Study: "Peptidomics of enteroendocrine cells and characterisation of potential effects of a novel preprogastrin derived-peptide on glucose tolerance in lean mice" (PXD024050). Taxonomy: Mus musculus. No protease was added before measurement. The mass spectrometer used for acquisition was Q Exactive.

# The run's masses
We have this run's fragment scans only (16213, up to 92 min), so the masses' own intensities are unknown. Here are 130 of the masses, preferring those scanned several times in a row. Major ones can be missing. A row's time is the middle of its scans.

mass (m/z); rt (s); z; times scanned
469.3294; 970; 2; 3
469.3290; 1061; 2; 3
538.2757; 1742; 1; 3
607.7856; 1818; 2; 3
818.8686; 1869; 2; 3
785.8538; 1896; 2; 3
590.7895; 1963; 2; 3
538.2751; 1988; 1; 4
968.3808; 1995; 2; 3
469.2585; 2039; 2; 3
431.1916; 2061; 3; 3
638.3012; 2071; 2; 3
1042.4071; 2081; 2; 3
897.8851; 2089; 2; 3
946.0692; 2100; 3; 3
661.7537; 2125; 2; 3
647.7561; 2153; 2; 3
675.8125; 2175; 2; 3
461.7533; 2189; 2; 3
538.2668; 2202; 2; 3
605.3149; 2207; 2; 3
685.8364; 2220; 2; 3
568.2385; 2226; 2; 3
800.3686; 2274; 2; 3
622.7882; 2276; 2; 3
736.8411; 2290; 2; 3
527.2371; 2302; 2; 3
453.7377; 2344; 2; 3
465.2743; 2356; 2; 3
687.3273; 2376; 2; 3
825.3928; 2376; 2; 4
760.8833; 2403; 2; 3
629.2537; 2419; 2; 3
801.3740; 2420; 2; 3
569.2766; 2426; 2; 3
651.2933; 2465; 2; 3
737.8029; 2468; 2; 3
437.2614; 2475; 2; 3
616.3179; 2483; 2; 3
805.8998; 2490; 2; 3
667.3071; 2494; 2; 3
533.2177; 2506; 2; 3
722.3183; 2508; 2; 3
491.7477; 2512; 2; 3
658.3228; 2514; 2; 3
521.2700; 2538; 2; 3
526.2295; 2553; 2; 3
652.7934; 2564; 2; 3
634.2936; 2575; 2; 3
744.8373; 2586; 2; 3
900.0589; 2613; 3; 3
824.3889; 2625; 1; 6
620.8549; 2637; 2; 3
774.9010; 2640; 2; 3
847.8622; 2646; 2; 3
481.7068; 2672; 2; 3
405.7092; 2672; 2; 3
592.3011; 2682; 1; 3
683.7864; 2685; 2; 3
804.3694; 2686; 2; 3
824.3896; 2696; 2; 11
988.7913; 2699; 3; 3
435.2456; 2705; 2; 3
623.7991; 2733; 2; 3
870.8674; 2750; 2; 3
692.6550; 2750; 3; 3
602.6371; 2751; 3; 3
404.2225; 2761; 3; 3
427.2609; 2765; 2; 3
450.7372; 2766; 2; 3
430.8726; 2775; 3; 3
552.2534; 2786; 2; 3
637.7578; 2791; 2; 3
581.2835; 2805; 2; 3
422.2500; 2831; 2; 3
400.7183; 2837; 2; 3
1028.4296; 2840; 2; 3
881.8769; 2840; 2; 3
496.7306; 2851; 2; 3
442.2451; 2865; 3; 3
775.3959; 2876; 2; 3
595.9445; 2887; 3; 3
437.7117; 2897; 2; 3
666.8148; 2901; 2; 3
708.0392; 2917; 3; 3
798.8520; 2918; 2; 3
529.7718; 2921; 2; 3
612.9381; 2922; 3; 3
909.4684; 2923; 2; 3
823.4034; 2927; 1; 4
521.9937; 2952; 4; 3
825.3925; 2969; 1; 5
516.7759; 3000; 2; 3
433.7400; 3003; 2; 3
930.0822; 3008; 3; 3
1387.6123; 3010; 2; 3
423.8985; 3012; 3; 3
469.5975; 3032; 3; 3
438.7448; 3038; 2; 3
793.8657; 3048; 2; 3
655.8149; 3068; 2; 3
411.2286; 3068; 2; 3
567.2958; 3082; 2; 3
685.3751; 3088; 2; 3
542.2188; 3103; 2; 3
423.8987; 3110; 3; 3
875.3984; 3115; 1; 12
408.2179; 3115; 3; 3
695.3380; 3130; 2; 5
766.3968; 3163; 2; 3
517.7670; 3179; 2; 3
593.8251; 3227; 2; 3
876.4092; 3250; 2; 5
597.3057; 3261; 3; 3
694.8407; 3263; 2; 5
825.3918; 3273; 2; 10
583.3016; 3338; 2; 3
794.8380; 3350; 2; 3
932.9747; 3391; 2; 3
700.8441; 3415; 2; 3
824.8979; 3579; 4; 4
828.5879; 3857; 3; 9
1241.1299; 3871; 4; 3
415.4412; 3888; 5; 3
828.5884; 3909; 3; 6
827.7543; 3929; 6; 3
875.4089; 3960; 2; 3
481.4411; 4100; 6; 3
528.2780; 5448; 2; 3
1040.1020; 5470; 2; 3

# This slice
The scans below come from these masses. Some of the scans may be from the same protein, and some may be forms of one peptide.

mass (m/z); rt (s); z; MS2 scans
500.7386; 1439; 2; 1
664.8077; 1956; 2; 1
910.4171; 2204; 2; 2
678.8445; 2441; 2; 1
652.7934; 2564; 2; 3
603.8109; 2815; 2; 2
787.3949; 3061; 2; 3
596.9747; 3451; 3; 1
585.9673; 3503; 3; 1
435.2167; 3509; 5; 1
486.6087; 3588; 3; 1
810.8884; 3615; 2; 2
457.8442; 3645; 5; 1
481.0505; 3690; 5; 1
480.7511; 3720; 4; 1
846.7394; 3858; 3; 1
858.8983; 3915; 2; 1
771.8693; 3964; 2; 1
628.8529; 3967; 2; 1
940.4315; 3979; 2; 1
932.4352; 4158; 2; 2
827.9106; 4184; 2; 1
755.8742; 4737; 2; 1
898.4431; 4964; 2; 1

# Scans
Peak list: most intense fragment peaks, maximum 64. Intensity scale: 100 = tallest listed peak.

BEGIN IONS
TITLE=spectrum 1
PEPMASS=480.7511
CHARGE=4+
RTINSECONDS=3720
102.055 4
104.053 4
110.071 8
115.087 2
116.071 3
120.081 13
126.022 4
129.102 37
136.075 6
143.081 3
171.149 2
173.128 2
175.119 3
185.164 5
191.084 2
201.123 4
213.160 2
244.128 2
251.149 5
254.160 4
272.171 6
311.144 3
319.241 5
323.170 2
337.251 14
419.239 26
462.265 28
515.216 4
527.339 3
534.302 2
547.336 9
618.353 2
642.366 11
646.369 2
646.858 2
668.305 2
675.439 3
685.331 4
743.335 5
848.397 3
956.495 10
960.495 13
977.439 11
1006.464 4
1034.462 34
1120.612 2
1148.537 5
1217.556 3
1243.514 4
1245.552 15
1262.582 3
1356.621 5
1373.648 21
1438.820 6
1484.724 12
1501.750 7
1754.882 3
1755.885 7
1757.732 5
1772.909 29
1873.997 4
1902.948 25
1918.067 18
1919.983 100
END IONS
Explained peaks:
imm. E	102.055
imm. F	120.081
imm. Y	136.075
y3	419.239
y4	547.336
b6-NH3	668.305
b6	685.331
b7	848.397
precursor++	960.495
b8	977.439
a9	1006.464
b9	1034.462
a11	1217.556
b11	1245.552
b12-NH3	1356.621
b12	1373.648
b13-NH3	1484.724
b13	1501.750
b15	1754.882
precursor	1919.983
Best candidate: GRGREEYEGPNKKPRF, probability 0.99

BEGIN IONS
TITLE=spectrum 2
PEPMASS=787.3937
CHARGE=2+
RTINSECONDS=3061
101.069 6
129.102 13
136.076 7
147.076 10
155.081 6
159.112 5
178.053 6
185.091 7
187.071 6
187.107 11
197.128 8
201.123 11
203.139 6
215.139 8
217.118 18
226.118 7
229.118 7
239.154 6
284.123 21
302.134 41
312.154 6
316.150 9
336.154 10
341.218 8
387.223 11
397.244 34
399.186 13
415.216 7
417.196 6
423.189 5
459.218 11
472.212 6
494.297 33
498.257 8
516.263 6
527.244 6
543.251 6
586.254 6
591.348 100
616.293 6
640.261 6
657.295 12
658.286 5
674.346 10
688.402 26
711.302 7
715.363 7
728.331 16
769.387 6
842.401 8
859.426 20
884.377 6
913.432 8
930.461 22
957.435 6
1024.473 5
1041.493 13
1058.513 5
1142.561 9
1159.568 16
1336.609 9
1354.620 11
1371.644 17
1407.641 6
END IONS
Explained peaks:
imm. Q	101.069
a2	159.112
b2	187.107
y2	203.139
b3-H2O	284.123
b3	302.134
int(SDL)	316.150
a4	387.223
b4	415.216
int(SDLT)	417.196
int(KNND)	472.212
b5-H2O	498.257
b5	516.263
y6	674.346
b7	715.363
y8-NH3	842.401
y8	859.426
y9-NH3	913.432
y9	930.461
y10-NH3	1041.493
y10	1058.513
y11	1159.568
b13-NH3	1354.620
b13	1371.644
Best candidate: VSDLTQAANKNNDAL, probability 0.99

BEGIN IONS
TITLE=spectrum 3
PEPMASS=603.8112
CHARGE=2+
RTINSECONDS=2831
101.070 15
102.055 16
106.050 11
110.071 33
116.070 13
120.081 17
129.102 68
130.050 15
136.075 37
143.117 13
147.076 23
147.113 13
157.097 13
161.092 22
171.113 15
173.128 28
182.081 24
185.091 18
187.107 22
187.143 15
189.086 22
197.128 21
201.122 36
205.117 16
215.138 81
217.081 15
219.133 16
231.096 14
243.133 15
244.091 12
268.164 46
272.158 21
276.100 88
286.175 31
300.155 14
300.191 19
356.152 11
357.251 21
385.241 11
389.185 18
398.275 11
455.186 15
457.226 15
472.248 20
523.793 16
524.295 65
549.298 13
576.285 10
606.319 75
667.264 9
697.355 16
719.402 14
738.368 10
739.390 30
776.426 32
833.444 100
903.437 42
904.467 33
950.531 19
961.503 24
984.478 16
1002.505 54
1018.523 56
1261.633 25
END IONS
Explained peaks:
y1	106.050
a2	161.092
b2	189.086
b5-H2O	356.152
y11-H2O++	472.248
y5	549.298
y6	606.319
y7	719.402
y8	776.426
y9	833.444
y11	961.503
y12	1018.523
Best candidate: TSGGAGGLGSLRSS, probability 0.90

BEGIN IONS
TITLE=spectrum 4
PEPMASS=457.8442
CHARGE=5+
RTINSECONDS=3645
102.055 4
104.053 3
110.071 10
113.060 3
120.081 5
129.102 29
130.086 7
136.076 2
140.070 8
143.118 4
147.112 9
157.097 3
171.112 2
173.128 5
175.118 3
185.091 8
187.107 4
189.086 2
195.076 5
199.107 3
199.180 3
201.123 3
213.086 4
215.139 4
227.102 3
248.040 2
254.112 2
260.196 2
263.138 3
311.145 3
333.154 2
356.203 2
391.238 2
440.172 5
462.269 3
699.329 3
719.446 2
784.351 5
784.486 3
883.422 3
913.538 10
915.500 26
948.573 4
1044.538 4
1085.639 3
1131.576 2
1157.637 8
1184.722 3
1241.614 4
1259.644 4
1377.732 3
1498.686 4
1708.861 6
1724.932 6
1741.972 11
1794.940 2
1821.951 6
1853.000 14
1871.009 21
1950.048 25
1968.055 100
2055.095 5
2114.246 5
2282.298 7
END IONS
Explained peaks:
a1	102.055
imm. M	104.053
imm. H	110.071
y1-H2O	129.102
y1-NH3	130.086
y1	147.112
int(SP-CO)	157.097
int(TV-CO)	173.128
int(SP)	185.091
int(TS)	189.086
int(PE-CO)	199.107
int(TV)	201.123
b2-H2O	213.086
int(PE)	227.102
y2	260.196
y3	391.238
y6	719.446
y9	1085.639
y10	1184.722
y15-NH3	1724.932
y15	1741.972
y16-H2O	1853.000
y16	1871.009
y17-H2O	1950.048
y17	1968.055
y18	2055.095
Best candidate: ETSPEQRGSEVHTKKTVMIK, probability 0.99

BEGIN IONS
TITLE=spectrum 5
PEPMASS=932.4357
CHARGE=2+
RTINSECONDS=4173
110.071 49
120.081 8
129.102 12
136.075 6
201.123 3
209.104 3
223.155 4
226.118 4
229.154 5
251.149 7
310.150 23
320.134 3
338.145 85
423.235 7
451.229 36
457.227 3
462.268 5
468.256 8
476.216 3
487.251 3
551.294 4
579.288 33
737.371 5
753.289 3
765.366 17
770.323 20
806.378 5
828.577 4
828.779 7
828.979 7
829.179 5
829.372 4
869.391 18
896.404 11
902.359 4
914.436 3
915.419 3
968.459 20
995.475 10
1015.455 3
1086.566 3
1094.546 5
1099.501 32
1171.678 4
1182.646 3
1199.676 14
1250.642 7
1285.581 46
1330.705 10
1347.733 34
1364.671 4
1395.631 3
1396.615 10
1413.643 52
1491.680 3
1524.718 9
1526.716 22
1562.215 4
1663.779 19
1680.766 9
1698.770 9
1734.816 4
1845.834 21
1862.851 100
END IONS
Explained peaks:
imm. H	110.071
imm. F	120.081
int(AH)	209.104
int(HL-CO)	223.155
int(HL)	251.149
a3	310.150
b3-H2O	320.134
b3	338.145
a4	423.235
b4	451.229
y8-NH3++	476.216
a5	551.294
b5	579.288
a6	737.371
y6-NH3	753.289
b6	765.366
y6	770.323
b13++	806.378
y7	869.391
b7	896.404
y8	968.459
b8	995.475
b9	1094.546
y9	1099.501
b10	1250.642
y10	1285.581
y11-H2O	1395.631
y11-NH3	1396.615
y11	1413.643
b12	1524.718
y12	1526.716
y13	1663.779
b14-H2O	1680.766
b14	1698.770
y14	1734.816
Best candidate: (+42.01)-SAHLQWMVVRNC(+57.02)SSF, probability 0.99

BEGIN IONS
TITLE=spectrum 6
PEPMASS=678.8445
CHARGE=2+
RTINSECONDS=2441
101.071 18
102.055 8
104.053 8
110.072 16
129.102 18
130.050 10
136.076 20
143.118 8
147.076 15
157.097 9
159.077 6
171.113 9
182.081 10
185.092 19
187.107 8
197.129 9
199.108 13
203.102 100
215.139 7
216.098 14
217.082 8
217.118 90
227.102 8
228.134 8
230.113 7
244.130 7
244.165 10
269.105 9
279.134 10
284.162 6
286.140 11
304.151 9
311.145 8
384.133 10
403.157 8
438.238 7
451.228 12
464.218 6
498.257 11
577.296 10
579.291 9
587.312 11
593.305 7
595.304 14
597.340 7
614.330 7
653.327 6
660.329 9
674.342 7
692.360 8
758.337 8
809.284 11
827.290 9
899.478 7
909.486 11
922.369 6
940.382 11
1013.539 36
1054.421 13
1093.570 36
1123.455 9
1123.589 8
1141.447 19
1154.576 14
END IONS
Explained peaks:
b2	159.077
y2-H2O	185.092
y2	203.102
y3-H2O	286.140
y3	304.151
y5	498.257
y6-H2O	577.296
y6	595.304
y7-H2O	674.342
y7	692.360
y10-H2O	899.478
y12-H2O	1093.570
b13	1154.576
Best candidate: ASSPPAGPPPPPTPS, probability 0.90

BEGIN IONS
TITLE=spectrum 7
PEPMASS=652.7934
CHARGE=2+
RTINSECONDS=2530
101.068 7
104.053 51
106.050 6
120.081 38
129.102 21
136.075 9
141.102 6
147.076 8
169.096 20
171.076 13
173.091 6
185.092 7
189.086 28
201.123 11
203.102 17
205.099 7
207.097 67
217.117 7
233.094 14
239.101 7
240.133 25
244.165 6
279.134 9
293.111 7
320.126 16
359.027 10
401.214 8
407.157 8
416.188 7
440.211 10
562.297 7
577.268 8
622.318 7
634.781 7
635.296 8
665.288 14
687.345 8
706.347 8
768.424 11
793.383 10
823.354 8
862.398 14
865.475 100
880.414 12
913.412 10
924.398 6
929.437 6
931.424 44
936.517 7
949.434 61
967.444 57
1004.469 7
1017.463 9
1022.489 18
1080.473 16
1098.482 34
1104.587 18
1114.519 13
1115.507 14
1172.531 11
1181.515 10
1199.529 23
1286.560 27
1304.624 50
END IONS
Explained peaks:
imm. M	104.053
y1	106.050
imm. F	120.081
y2-H2O	189.086
int(MT-CO)	205.099
y2	207.097
int(MT)	233.094
y3-H2O	320.126
y4-H2O	407.157
b5-H2O	416.188
b6	562.297
b8	706.347
b9	793.383
b10-H2O	862.398
b10	880.414
b11-H2O	949.434
b11	967.444
b12-H2O	1080.473
b12	1098.482
b13-H2O	1181.515
b13	1199.529
Best candidate: AGFGTKGSSSSMTS, probability 0.99

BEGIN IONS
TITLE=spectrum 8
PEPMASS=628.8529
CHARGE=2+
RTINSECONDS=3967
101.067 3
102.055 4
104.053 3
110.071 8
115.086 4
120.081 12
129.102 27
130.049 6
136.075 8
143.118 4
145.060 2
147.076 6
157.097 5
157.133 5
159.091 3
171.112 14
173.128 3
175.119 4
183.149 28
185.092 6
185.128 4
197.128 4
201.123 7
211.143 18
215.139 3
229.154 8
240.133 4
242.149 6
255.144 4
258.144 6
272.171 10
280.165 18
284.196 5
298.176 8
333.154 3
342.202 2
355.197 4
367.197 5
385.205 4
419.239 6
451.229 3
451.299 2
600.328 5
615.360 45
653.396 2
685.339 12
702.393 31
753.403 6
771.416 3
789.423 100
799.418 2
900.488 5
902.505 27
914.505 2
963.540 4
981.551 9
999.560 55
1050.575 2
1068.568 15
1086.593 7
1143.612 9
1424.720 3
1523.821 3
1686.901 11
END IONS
Explained peaks:
imm. F	120.081
a2	143.118
int(GS)	145.060
int(SP-CO)	157.097
b2	171.112
int(LS-CO)	173.128
y1	175.119
int(PL-CO)	183.149
int(SP)	185.092
int(PV)	197.128
int(LS)	201.123
int(PL)	211.143
b3-H2O	240.133
y2-NH3	255.144
b3	258.144
y2	272.171
int(SPL-H2O)	280.165
int(SPL)	298.176
b4	355.197
int(SPLS)	385.205
y3	419.239
y5	615.360
y6	702.393
y7-H2O	771.416
y7	789.423
y8	902.505
y9-H2O	981.551
y9	999.560
y10	1086.593
y11	1143.612
Best candidate: LGSPLSSPVFPR, probability 0.99

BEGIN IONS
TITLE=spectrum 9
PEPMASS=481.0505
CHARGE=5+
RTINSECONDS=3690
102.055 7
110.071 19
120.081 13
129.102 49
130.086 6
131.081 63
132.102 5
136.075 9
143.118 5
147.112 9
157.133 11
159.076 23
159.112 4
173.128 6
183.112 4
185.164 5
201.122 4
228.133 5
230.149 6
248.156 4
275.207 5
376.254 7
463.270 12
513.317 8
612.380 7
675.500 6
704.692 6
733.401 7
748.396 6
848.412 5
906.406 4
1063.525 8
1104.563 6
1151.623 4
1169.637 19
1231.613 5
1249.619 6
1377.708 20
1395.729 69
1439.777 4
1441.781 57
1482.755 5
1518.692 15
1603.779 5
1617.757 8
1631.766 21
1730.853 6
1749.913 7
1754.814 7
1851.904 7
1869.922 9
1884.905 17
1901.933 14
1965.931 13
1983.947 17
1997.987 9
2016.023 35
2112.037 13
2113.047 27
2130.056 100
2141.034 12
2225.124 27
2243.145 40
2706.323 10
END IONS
Explained peaks:
imm. E	102.055
imm. H	110.071
imm. F	120.081
y1-H2O	129.102
y1-NH3	130.086
a2	131.081
y1	147.112
b2	159.076
int(LN)	228.133
int(TK)	230.149
y4-H2O++	248.156
y2	275.207
y3	376.254
y4	513.317
y5	612.380
y19+++	748.396
y15-NH3++	848.412
y10-H2O	1151.623
y10	1169.637
y12-H2O	1377.708
y12	1395.729
y13	1482.755
y16-NH3	1851.904
y17-H2O	1997.987
y17	2016.023
y18-H2O	2112.037
y18-NH3	2113.047
y18	2130.056
y19-H2O	2225.124
y19	2243.145
Best candidate: SALNFRETSPEQRGSEVHTKK, probability 0.99

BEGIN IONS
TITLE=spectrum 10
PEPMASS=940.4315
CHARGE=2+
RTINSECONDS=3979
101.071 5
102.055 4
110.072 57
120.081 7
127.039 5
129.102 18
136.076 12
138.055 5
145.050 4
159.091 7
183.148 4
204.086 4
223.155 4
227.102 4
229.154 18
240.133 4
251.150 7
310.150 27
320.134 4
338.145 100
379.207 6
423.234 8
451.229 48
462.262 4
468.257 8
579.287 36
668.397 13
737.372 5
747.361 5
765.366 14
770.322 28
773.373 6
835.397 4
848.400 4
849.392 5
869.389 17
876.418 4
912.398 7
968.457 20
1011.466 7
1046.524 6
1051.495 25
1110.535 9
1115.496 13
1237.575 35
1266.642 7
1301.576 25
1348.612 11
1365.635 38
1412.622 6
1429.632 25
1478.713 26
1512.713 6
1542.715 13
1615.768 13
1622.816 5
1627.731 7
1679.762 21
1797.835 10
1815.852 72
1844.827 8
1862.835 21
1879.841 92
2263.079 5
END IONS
Relative to scan 5, this peptide measures about 15.99 Da heavier. Shared peaks include that scan's b3, b4, b5, b6, y6, y7 and y8. Moved by the same mass: scan 5's b7 to 912.398, b8 to 1011.466, b9 to 1110.535, b10 to 1266.642, y9 to 1115.496.
Explained peaks:
imm. Q	101.071
a1	102.055
imm. H	110.072
imm. F	120.081
imm. W	159.091
int(HL-CO)	223.155
int(HL)	251.150
a3	310.150
b3-H2O	320.134
b3	338.145
int(HLQ)	379.207
a4	423.234
b4	451.229
b5	579.287
a6	737.372
b6-H2O	747.361
b6	765.366
y6	770.322
b7-CH4SO	848.400
y7	869.389
b7	912.398
y8	968.457
b8	1011.466
y9-CH4SO	1051.495
b9	1110.535
y9	1115.496
y10-CH4SO	1237.575
b10	1266.642
y10	1301.576
y11-CH4SO	1365.635
y11	1429.632
y12-CH4SO	1478.713
y12	1542.715
y13-CH4SO	1615.768
b13	1627.731
y13	1679.762
precursor	1879.841
Best candidate: (+42.01)-SAHLQWM(+15.99)VVRNC(+57.02)SSF, probability 0.99

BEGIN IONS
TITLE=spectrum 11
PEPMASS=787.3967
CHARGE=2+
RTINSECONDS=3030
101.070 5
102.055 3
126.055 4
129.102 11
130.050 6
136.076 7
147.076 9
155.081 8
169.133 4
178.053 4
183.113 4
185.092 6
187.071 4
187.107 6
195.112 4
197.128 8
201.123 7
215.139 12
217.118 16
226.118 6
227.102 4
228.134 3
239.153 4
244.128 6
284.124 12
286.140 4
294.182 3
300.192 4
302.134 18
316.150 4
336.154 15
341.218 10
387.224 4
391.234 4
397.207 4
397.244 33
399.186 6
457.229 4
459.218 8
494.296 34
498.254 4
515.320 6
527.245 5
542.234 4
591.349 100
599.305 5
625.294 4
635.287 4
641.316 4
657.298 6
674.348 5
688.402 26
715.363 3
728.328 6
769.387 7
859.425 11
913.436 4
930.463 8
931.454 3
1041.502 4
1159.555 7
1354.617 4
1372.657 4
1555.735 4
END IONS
Same precursor as scan 2. Shared peaks include scan 2's b2, b3, b7, y6, y8 and y9.
Explained peaks:
imm. Q	101.070
b2	187.107
b3-H2O	284.124
b3	302.134
b4-H2O	397.207
b5-H2O	498.254
y6	674.348
b7	715.363
y8	859.425
y9-NH3	913.436
y9	930.463
y10-NH3	1041.502
b13-NH3	1354.617
Best candidate: VSDLTQAANKNNDAL, probability 0.90

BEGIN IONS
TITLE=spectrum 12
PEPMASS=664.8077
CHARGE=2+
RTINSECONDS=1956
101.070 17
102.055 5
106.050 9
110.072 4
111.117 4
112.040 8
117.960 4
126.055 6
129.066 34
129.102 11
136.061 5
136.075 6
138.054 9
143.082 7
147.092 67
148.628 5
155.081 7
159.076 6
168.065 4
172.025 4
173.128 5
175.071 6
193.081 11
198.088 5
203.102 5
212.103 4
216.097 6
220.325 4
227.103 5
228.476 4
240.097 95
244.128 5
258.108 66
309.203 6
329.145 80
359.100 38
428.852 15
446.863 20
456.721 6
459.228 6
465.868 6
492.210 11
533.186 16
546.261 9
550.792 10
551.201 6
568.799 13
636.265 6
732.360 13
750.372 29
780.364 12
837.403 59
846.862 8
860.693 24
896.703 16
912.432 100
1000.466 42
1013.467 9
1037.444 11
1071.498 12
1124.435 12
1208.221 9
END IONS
Explained peaks:
imm. Q	101.070
a1	102.055
y1	106.050
imm. Y	136.075
y2-H2O	175.071
y2	193.081
int(SQ-H2O)	198.088
int(SQ)	216.097
b2-H2O	240.097
b2	258.108
b3	329.145
int(SSQR)	459.228
b4	492.210
y7-H2O	732.360
y7	750.372
y8	837.403
y9	1000.466
y10	1071.498
Best candidate: (+42.01)-SQAYSSSQRVSS, probability 0.99

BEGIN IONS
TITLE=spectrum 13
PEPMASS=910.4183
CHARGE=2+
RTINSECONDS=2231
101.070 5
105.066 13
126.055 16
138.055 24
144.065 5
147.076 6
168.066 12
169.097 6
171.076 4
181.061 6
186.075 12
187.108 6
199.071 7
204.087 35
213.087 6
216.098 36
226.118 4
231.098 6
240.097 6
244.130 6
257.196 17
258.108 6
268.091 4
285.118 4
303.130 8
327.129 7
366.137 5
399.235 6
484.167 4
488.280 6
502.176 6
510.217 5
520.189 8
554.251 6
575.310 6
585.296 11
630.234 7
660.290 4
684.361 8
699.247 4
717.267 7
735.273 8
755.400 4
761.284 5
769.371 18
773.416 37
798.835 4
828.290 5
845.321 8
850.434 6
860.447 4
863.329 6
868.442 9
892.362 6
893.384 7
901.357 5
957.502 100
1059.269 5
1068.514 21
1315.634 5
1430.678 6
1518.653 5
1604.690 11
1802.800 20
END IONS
Explained peaks:
imm. Q	101.070
b2-NH3	199.071
int(TE-H2O)	213.087
b2	216.098
int(QP)	226.118
int(TE)	231.098
int(EQ-H2O)	240.097
int(EQ)	258.108
b3-H2O	285.118
b3	303.130
y6	488.280
y7	575.310
b7-H2O	717.267
b7	735.273
y9-H2O	755.400
y9	773.416
b8-H2O	845.321
y10	860.447
b8	863.329
y11	957.502
y12-NH3	1068.514
y14	1315.634
y15	1430.678
Best candidate: SQSSDTEQPSPTSGGGKVA, probability 0.99

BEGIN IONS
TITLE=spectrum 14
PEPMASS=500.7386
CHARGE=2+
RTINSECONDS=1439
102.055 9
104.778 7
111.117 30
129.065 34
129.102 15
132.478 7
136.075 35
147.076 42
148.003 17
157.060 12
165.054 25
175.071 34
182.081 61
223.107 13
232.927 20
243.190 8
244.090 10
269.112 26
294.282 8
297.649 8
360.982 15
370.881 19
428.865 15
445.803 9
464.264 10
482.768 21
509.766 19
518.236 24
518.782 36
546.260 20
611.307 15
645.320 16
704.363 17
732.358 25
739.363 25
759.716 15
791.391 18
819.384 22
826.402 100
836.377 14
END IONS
Explained peaks:
imm. Y	136.075
a2	147.076
b2-H2O	157.060
b2	175.071
y1	182.081
b3-H2O	244.090
y2	269.112
y5-NH3++	297.649
b5	546.260
y5	611.307
b6	645.320
a7	704.363
b7	732.358
y6	739.363
a8	791.391
b8	819.384
y7	826.402
Best candidate: SSSQRVSSY, probability 0.99

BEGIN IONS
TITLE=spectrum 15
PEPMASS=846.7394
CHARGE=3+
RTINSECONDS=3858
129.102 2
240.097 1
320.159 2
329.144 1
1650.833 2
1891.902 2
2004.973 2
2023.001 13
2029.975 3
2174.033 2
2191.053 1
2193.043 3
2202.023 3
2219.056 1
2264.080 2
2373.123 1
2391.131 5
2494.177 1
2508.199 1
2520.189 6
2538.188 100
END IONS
Explained peaks:
b2-H2O	240.097
y3	320.159
b3	329.144
y19-NH3	2029.975
a20	2191.053
y20-NH3	2193.043
b20-NH3	2202.023
b20	2219.056
y21-NH3	2264.080
b22	2373.123
y22-H2O	2391.131
Best candidate: (+42.01)-SQAYSSSQRVSSYRRTFGGAPGF, probability 0.60

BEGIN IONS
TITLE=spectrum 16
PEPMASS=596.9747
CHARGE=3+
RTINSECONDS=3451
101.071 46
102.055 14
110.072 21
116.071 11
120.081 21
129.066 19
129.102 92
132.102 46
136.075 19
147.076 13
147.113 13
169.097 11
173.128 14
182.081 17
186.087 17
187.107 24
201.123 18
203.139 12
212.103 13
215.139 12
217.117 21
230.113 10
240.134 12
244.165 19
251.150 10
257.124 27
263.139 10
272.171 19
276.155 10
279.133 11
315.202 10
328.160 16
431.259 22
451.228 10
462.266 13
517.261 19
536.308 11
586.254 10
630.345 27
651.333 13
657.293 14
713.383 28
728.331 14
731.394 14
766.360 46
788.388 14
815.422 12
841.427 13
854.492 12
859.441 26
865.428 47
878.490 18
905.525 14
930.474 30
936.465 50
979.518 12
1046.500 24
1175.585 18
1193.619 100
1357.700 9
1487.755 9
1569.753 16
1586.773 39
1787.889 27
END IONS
Compared with scan 2, this peptide measures about 215.13 Da heavier. The peaks in common include scan 2's y2. Shifted by that mass: that scan's b3 to 517.261 (b5 here), b4 to 630.345 (b6 here), b5 to 731.394 (b7 here), b13 to 1586.773 (b15 here).
Explained peaks:
imm. Q	101.071
y1	132.102
y2	203.139
int(AAN)	257.124
b3	315.202
b5	517.261
b6	630.345
b7-H2O	713.383
b7	731.394
y7	788.388
b13	1357.700
b15-NH3	1569.753
b15	1586.773
Best candidate: SKVSDLTQAANKNNDAL, probability 0.95

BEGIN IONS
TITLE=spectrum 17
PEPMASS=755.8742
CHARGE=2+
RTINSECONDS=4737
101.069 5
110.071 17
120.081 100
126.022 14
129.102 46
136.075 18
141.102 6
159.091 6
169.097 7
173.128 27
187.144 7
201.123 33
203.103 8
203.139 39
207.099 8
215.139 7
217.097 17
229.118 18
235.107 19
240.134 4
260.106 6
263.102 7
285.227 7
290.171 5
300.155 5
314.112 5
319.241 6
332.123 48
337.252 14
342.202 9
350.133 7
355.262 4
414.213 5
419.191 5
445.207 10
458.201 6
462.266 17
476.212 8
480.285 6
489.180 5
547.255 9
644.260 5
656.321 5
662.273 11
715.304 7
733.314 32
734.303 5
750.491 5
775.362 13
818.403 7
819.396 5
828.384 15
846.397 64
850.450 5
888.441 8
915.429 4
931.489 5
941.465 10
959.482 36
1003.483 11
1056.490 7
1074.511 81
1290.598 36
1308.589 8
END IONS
Explained peaks:
imm. F	120.081
imm. Y	136.075
a2	141.102
b2	169.097
int(SL-CO)	173.128
int(SL)	201.123
y2	203.139
int(FS-H2O)	217.097
int(LD)	229.118
int(FS)	235.107
int(DF)	263.102
y3	290.171
int(GEL)	300.155
int(DFS-H2O)	332.123
int(LLD)	342.202
int(DFS)	350.133
b4	419.191
b5-H2O	458.201
b5	476.212
b6	547.255
b8-H2O	715.304
b8	733.314
a9	818.403
b9-H2O	828.384
b9	846.397
a10	931.489
b10-H2O	941.465
b10	959.482
b11-H2O	1056.490
b11	1074.511
b13-H2O	1290.598
Best candidate: APSYGAGELLDFSLA, probability 0.99

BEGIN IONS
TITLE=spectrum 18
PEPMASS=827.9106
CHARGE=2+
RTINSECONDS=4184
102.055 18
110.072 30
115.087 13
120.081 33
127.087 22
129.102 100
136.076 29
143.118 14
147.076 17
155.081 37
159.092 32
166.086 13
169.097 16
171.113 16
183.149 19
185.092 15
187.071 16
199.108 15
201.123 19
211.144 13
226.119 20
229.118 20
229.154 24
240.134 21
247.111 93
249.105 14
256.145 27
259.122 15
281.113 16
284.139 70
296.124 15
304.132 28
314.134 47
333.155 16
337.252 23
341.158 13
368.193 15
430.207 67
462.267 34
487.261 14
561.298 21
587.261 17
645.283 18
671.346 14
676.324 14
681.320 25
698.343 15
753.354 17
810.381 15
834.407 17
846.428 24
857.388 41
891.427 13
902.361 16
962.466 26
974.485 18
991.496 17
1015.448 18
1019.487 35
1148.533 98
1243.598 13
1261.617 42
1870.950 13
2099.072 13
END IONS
Explained peaks:
imm. E	102.055
imm. F	120.081
imm. Y	136.076
y1	166.086
y2	281.113
b5	487.261
b7	671.346
y13++	698.343
b8	834.407
b9	891.427
b10	962.466
a11	991.496
b11	1019.487
b12	1148.533
b13-H2O	1243.598
b13	1261.617
Best candidate: GTTRAPSYGAGELLDF, probability 0.99
Further peaks fit a co-eluting peptide: GAPTDPAAAGSLGPWGPM [z=2] - b3 226.119, y2 247.111, y3 304.132, y5 587.261, b8 681.320

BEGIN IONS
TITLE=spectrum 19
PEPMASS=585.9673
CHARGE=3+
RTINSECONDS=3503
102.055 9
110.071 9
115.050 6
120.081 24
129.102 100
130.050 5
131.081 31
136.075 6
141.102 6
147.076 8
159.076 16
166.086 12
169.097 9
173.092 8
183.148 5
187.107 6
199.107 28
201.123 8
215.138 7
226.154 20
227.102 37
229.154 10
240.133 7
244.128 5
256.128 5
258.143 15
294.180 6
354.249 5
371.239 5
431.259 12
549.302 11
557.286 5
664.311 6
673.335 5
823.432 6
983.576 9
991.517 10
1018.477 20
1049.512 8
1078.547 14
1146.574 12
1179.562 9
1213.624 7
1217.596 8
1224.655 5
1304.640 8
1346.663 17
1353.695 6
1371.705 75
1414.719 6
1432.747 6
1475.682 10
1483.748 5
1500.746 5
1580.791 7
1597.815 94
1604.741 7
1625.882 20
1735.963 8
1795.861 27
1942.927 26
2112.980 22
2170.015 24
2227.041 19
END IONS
Explained peaks:
imm. E	102.055
imm. F	120.081
a2	131.081
b2	159.076
y1	166.086
b3	256.128
y2	294.180
int(PKK)	354.249
y5	549.302
y9	1018.477
y10	1146.574
b12	1304.640
y13-NH3	1483.748
y14-NH3	1580.791
y14	1597.815
Best candidate: SAPEPKKPEENPASKF, probability 0.99

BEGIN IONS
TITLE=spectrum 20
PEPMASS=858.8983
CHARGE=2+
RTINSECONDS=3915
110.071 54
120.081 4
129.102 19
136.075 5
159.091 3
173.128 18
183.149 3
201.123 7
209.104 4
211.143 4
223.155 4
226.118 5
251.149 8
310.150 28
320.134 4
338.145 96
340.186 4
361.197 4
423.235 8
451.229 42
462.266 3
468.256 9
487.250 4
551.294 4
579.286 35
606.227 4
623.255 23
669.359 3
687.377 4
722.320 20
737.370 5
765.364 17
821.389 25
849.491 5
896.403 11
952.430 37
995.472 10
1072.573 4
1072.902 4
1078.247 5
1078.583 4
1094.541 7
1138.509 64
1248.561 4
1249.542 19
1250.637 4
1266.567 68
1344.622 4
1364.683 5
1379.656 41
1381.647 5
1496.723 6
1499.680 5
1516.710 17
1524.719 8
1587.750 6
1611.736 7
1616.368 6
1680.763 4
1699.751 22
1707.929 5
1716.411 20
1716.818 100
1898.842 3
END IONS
Relative to scan 5, this peptide measures about 147.07 Da lighter. Shared peaks include scan 5's b4, b5, b6, b7, b8, b9, b10 and b12. Moved by the same mass: scan 5's y6 to 623.255 (y5 here), y7 to 722.320 (y6 here), y8 to 821.389 (y7 here), y9 to 952.430 (y8 here), y10 to 1138.509 (y9 here).
Explained peaks:
imm. H	110.071
imm. W	159.091
int(AH)	209.104
int(HL-CO)	223.155
int(HL)	251.149
a3	310.150
b3-H2O	320.134
b3	338.145
a4	423.235
b4	451.229
a5	551.294
b5	579.286
y5-NH3	606.227
y5	623.255
y6	722.320
a6	737.370
b6	765.364
y7	821.389
b7	896.403
y8	952.430
b8	995.472
b9	1094.541
y9	1138.509
y10-H2O	1248.561
y10-NH3	1249.542
b10	1250.637
y10	1266.567
b11	1364.683
y11	1379.656
a12	1496.723
y12-NH3	1499.680
y12	1516.710
b12	1524.719
y13	1587.750
b13	1611.736
Best candidate: (+42.01)-SAHLQWMVVRNC(+57.02)SS, probability 0.99

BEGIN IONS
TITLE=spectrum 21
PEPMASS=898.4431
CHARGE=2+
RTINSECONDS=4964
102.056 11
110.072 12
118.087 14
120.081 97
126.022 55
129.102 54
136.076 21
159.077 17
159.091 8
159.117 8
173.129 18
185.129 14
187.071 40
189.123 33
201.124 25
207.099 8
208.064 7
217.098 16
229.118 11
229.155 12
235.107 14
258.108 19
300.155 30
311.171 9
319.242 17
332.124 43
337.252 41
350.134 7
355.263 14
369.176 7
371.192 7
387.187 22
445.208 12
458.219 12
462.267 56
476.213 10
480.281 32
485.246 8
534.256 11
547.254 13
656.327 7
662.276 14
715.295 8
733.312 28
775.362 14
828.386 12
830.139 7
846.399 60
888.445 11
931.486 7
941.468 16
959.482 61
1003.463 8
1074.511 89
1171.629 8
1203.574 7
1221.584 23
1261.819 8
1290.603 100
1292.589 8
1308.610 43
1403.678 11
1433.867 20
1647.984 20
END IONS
Relative to scan 17, the neutral mass is about 285.14 Da heavier. Recurring here: that scan's b5, b6, b8, b9, b10 and b11.
Explained peaks:
imm. E	102.056
y1	118.087
imm. F	120.081
imm. Y	136.076
int(GE-CO)	159.077
int(SL-CO)	173.129
int(LA)	185.129
int(GE)	187.071
y2	189.123
int(SL)	201.124
int(FS-H2O)	217.098
int(LD)	229.118
int(FS)	235.107
int(AGE)	258.108
int(GEL)	300.155
int(DFS-H2O)	332.124
int(DFS)	350.134
int(AGEL)	371.192
int(SLAD)	387.187
b5	476.213
b6	547.254
b8	733.312
b9-H2O	828.386
b9	846.399
a10	931.486
b10-H2O	941.468
b10	959.482
b11	1074.511
b12-H2O	1203.574
b12	1221.584
b13-H2O	1290.603
b13	1308.610
b14-H2O	1403.678
Best candidate: APSYGAGELLDFSLADAV, probability 0.98

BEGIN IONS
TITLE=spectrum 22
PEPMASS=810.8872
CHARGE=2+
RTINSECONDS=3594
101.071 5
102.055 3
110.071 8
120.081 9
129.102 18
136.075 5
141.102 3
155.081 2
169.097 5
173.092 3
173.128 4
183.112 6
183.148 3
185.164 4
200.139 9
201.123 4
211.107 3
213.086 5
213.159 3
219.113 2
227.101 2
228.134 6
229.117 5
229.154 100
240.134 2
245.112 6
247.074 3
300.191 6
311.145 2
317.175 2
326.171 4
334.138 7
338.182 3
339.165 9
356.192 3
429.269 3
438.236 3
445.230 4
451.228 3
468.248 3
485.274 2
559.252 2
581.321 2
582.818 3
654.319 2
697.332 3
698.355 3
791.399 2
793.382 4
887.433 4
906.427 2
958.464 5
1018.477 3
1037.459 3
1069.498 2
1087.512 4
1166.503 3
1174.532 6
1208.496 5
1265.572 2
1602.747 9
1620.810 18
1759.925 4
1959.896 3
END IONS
Explained peaks:
a1	101.071
y1-H2O	102.055
a2	200.139
b2-NH3	211.107
b2	228.134
b3-H2O	338.182
b3-NH3	339.165
b3	356.192
b4-NH3	438.236
y4	445.230
y7	791.399
y8	906.427
y9	1037.459
y10	1166.503
y11	1265.572
Best candidate: QVQVEMDMSKPDLT, probability 0.99

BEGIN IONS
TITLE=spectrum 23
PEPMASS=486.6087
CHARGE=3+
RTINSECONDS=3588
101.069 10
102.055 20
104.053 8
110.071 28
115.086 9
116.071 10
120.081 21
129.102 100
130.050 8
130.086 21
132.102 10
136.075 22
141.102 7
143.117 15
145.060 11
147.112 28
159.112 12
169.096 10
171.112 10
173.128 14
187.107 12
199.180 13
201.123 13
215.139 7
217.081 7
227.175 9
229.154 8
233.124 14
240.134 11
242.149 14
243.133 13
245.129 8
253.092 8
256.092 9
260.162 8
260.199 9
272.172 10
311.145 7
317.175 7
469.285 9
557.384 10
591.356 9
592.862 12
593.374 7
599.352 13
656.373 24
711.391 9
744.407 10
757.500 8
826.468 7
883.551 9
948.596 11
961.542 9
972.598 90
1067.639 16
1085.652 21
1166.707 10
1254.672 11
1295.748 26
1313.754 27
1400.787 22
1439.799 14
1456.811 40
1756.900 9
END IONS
Compared with scan 4, this peptide measures about 827.38 Da lighter. Recurring here: that scan's y1, y2 and y9.
Explained peaks:
imm. E	102.055
imm. M	104.053
imm. H	110.071
y1-H2O	129.102
y1-NH3	130.086
b2	145.060
y1	147.112
b3-H2O	256.092
y2	260.199
y5	591.356
y10++	592.862
y8	948.596
y9-H2O	1067.639
y9	1085.652
y10-H2O	1166.707
y11-H2O	1295.748
y11	1313.754
y12	1400.787
Best candidate: GSEVHTKKTVMIK, probability 0.99

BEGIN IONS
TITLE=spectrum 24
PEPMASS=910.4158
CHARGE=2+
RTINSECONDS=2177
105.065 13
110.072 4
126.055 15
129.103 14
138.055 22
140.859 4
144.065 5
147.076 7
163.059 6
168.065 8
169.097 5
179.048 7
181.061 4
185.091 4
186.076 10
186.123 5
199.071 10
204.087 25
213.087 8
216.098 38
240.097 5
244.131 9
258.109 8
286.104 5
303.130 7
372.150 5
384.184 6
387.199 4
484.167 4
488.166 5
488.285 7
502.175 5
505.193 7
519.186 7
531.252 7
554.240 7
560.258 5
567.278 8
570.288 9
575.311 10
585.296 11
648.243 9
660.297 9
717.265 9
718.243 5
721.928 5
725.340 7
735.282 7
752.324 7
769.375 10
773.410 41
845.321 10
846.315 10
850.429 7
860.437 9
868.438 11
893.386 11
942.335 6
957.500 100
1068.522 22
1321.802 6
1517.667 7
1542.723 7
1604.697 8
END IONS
Same precursor as scan 13. The peaks in common include that scan's b2, b3, b7, y6, y7, y9, y10 and y11.
Explained peaks:
int(PS)	185.091
int(GK)	186.123
b2-NH3	199.071
b2	216.098
int(EQ-H2O)	240.097
int(EQ)	258.109
b3-NH3	286.104
b3	303.130
b4-H2O	372.150
b5-NH3	488.166
y6	488.285
b5	505.193
y7	575.311
b7-H2O	717.265
b7-NH3	718.243
b7	735.282
y9	773.410
b8-H2O	845.321
b8-NH3	846.315
y10	860.437
y11	957.500
y12-NH3	1068.522
Best candidate: SQSSDTEQPSPTSGGGKVA, probability 0.99

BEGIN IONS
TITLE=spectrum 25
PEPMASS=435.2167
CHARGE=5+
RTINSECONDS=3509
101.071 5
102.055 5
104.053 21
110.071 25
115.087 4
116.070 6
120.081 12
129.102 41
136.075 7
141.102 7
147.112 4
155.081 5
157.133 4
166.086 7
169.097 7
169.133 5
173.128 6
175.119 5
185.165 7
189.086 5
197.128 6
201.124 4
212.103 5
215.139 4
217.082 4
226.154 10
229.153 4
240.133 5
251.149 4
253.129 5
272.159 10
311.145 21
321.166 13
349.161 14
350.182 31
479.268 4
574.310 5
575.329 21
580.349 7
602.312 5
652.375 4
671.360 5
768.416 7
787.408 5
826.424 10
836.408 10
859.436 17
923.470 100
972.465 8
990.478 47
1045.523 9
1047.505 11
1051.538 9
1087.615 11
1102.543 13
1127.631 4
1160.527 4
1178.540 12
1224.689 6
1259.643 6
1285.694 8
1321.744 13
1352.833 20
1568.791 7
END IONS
Explained peaks:
imm. M	104.053
imm. H	110.071
int(AP-CO)	141.102
int(PG)	155.081
int(AP)	169.097
int(PGG)	212.103
int(PK)	226.154
y2	253.129
int(PGGH)	349.161
y3	350.182
int(PGGHPK)	574.310
y5	575.329
y8	826.424
b10	836.408
y9	923.470
b12-H2O	972.465
b12	990.478
y11	1051.538
b14-H2O	1160.527
b14	1178.540
Best candidate: MPGGPKPGGGPGMGAPGGHPKPPH, probability 0.90

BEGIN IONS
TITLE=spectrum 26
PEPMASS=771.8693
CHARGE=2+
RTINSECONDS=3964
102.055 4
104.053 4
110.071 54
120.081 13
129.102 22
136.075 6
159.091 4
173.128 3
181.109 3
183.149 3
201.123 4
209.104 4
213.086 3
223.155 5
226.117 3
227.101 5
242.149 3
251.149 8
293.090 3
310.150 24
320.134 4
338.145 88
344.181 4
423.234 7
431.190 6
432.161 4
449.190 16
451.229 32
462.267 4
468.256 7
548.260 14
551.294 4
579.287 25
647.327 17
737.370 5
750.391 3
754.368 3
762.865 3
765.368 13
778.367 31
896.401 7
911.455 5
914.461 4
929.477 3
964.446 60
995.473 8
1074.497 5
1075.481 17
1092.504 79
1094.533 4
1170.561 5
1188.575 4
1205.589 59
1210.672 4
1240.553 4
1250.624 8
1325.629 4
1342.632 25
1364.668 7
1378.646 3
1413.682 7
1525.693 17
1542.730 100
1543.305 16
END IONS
Against scan 20, the neutral mass is about 174.06 Da lighter. The peaks in common include scan 20's b3, b4, b5, b6, b7, b8 and b9. Moved by the same mass: scan 20's y5 to 449.190 (y3 here), y6 to 548.260 (y4 here), y7 to 647.327 (y5 here), y8 to 778.367 (y6 here), y9 to 964.446 (y7 here).
Explained peaks:
a1	102.055
imm. M	104.053
imm. H	110.071
imm. W	159.091
int(AH-CO)	181.109
int(AH)	209.104
int(HL-CO)	223.155
int(LQ)	242.149
int(HL)	251.149
y2	293.090
a3	310.150
b3-H2O	320.134
b3	338.145
a4	423.234
y3-NH3	432.161
y3	449.190
b4	451.229
y4	548.260
a5	551.294
b5	579.287
y5	647.327
a6	737.370
precursor-H2O++	762.865
b6	765.368
y6	778.367
b7	896.401
y7	964.446
b8	995.473
y8-NH3	1075.481
y8	1092.504
b9	1094.533
y9	1205.589
y10-NH3	1325.629
y11	1413.682
precursor	1542.730
Best candidate: (+42.01)-SAHLQWMVVRNC(+57.02), probability 0.99

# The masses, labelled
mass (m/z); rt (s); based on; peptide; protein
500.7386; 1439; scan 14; SSSQRVSSY; Des
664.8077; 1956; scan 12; (+42.01)-SQAYSSSQRVSS; Des
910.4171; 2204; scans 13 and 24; SQSSDTEQPSPTSGGGKVA; Eif4b
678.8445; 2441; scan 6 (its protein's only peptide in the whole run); ASSPPAGPPPPPTPS; Tomm40 (rests on one peptide)
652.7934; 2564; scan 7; AGFGTKGSSSSMTS; Des
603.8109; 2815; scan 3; TSGGAGGLGSLRSS; Des
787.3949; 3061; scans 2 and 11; VSDLTQAANKNNDAL; Des
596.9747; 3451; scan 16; SKVSDLTQAANKNNDAL; Des
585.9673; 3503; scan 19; SAPEPKKPEENPASKF; Eif4b
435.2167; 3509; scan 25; MPGGPKPGGGPGMGAPGGHPKPPH; Sfpq
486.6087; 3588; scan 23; GSEVHTKKTVMIK; Des
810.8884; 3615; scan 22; QVQVEMDMSKPDLT; Des
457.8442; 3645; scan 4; ETSPEQRGSEVHTKKTVMIK; Des
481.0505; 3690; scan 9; SALNFRETSPEQRGSEVHTKK; Des
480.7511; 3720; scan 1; GRGREEYEGPNKKPRF; Sfpq
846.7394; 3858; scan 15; (+42.01)-SQAYSSSQRVSSYRRTFGGAPGF (uncertain); Des, if the peptide is right
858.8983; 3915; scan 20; (+42.01)-SAHLQWMVVRNC(+57.02)SS; Rpl28
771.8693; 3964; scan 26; (+42.01)-SAHLQWMVVRNC(+57.02); Rpl28
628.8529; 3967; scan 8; LGSPLSSPVFPR; Des
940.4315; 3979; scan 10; (+42.01)-SAHLQWM(+15.99)VVRNC(+57.02)SSF; Rpl28
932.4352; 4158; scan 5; (+42.01)-SAHLQWMVVRNC(+57.02)SSF; Rpl28
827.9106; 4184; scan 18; GTTRAPSYGAGELLDF; Des
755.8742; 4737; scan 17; APSYGAGELLDFSLA; Des
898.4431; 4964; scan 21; APSYGAGELLDFSLADAV; Des

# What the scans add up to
- Scans 1 and 25: 2 peptides of Splicing factor, proline- and glutamine-rich (Sfpq, Q8VIJ6). These scans cover residues 204-227 and 684-699 of its 699 residues.
- Scans 2, 3, 4, 7, 8, 9, 11, 12, 14, 16, 17, 18, 21, 22 and 23: 14 peptides of Desmin (Des, P31001). These scans cover residues 2-14, 26-51, 59-72, 75-96, 257-270, 297-313 and 423-448 of its 469 residues. Scan 15 may belong here too.
- Scans 5, 10, 20 and 26: 3 peptides of Large ribosomal subunit protein eL28 (Rpl28, P41105). These scans cover residues 2-16 of its 137 residues.
- Scans 13, 19 and 24: 2 peptides of Eukaryotic translation initiation factor 4B (Eif4b, Q8BGD9). These scans cover residues 495-513 and 572-587 of its 611 residues.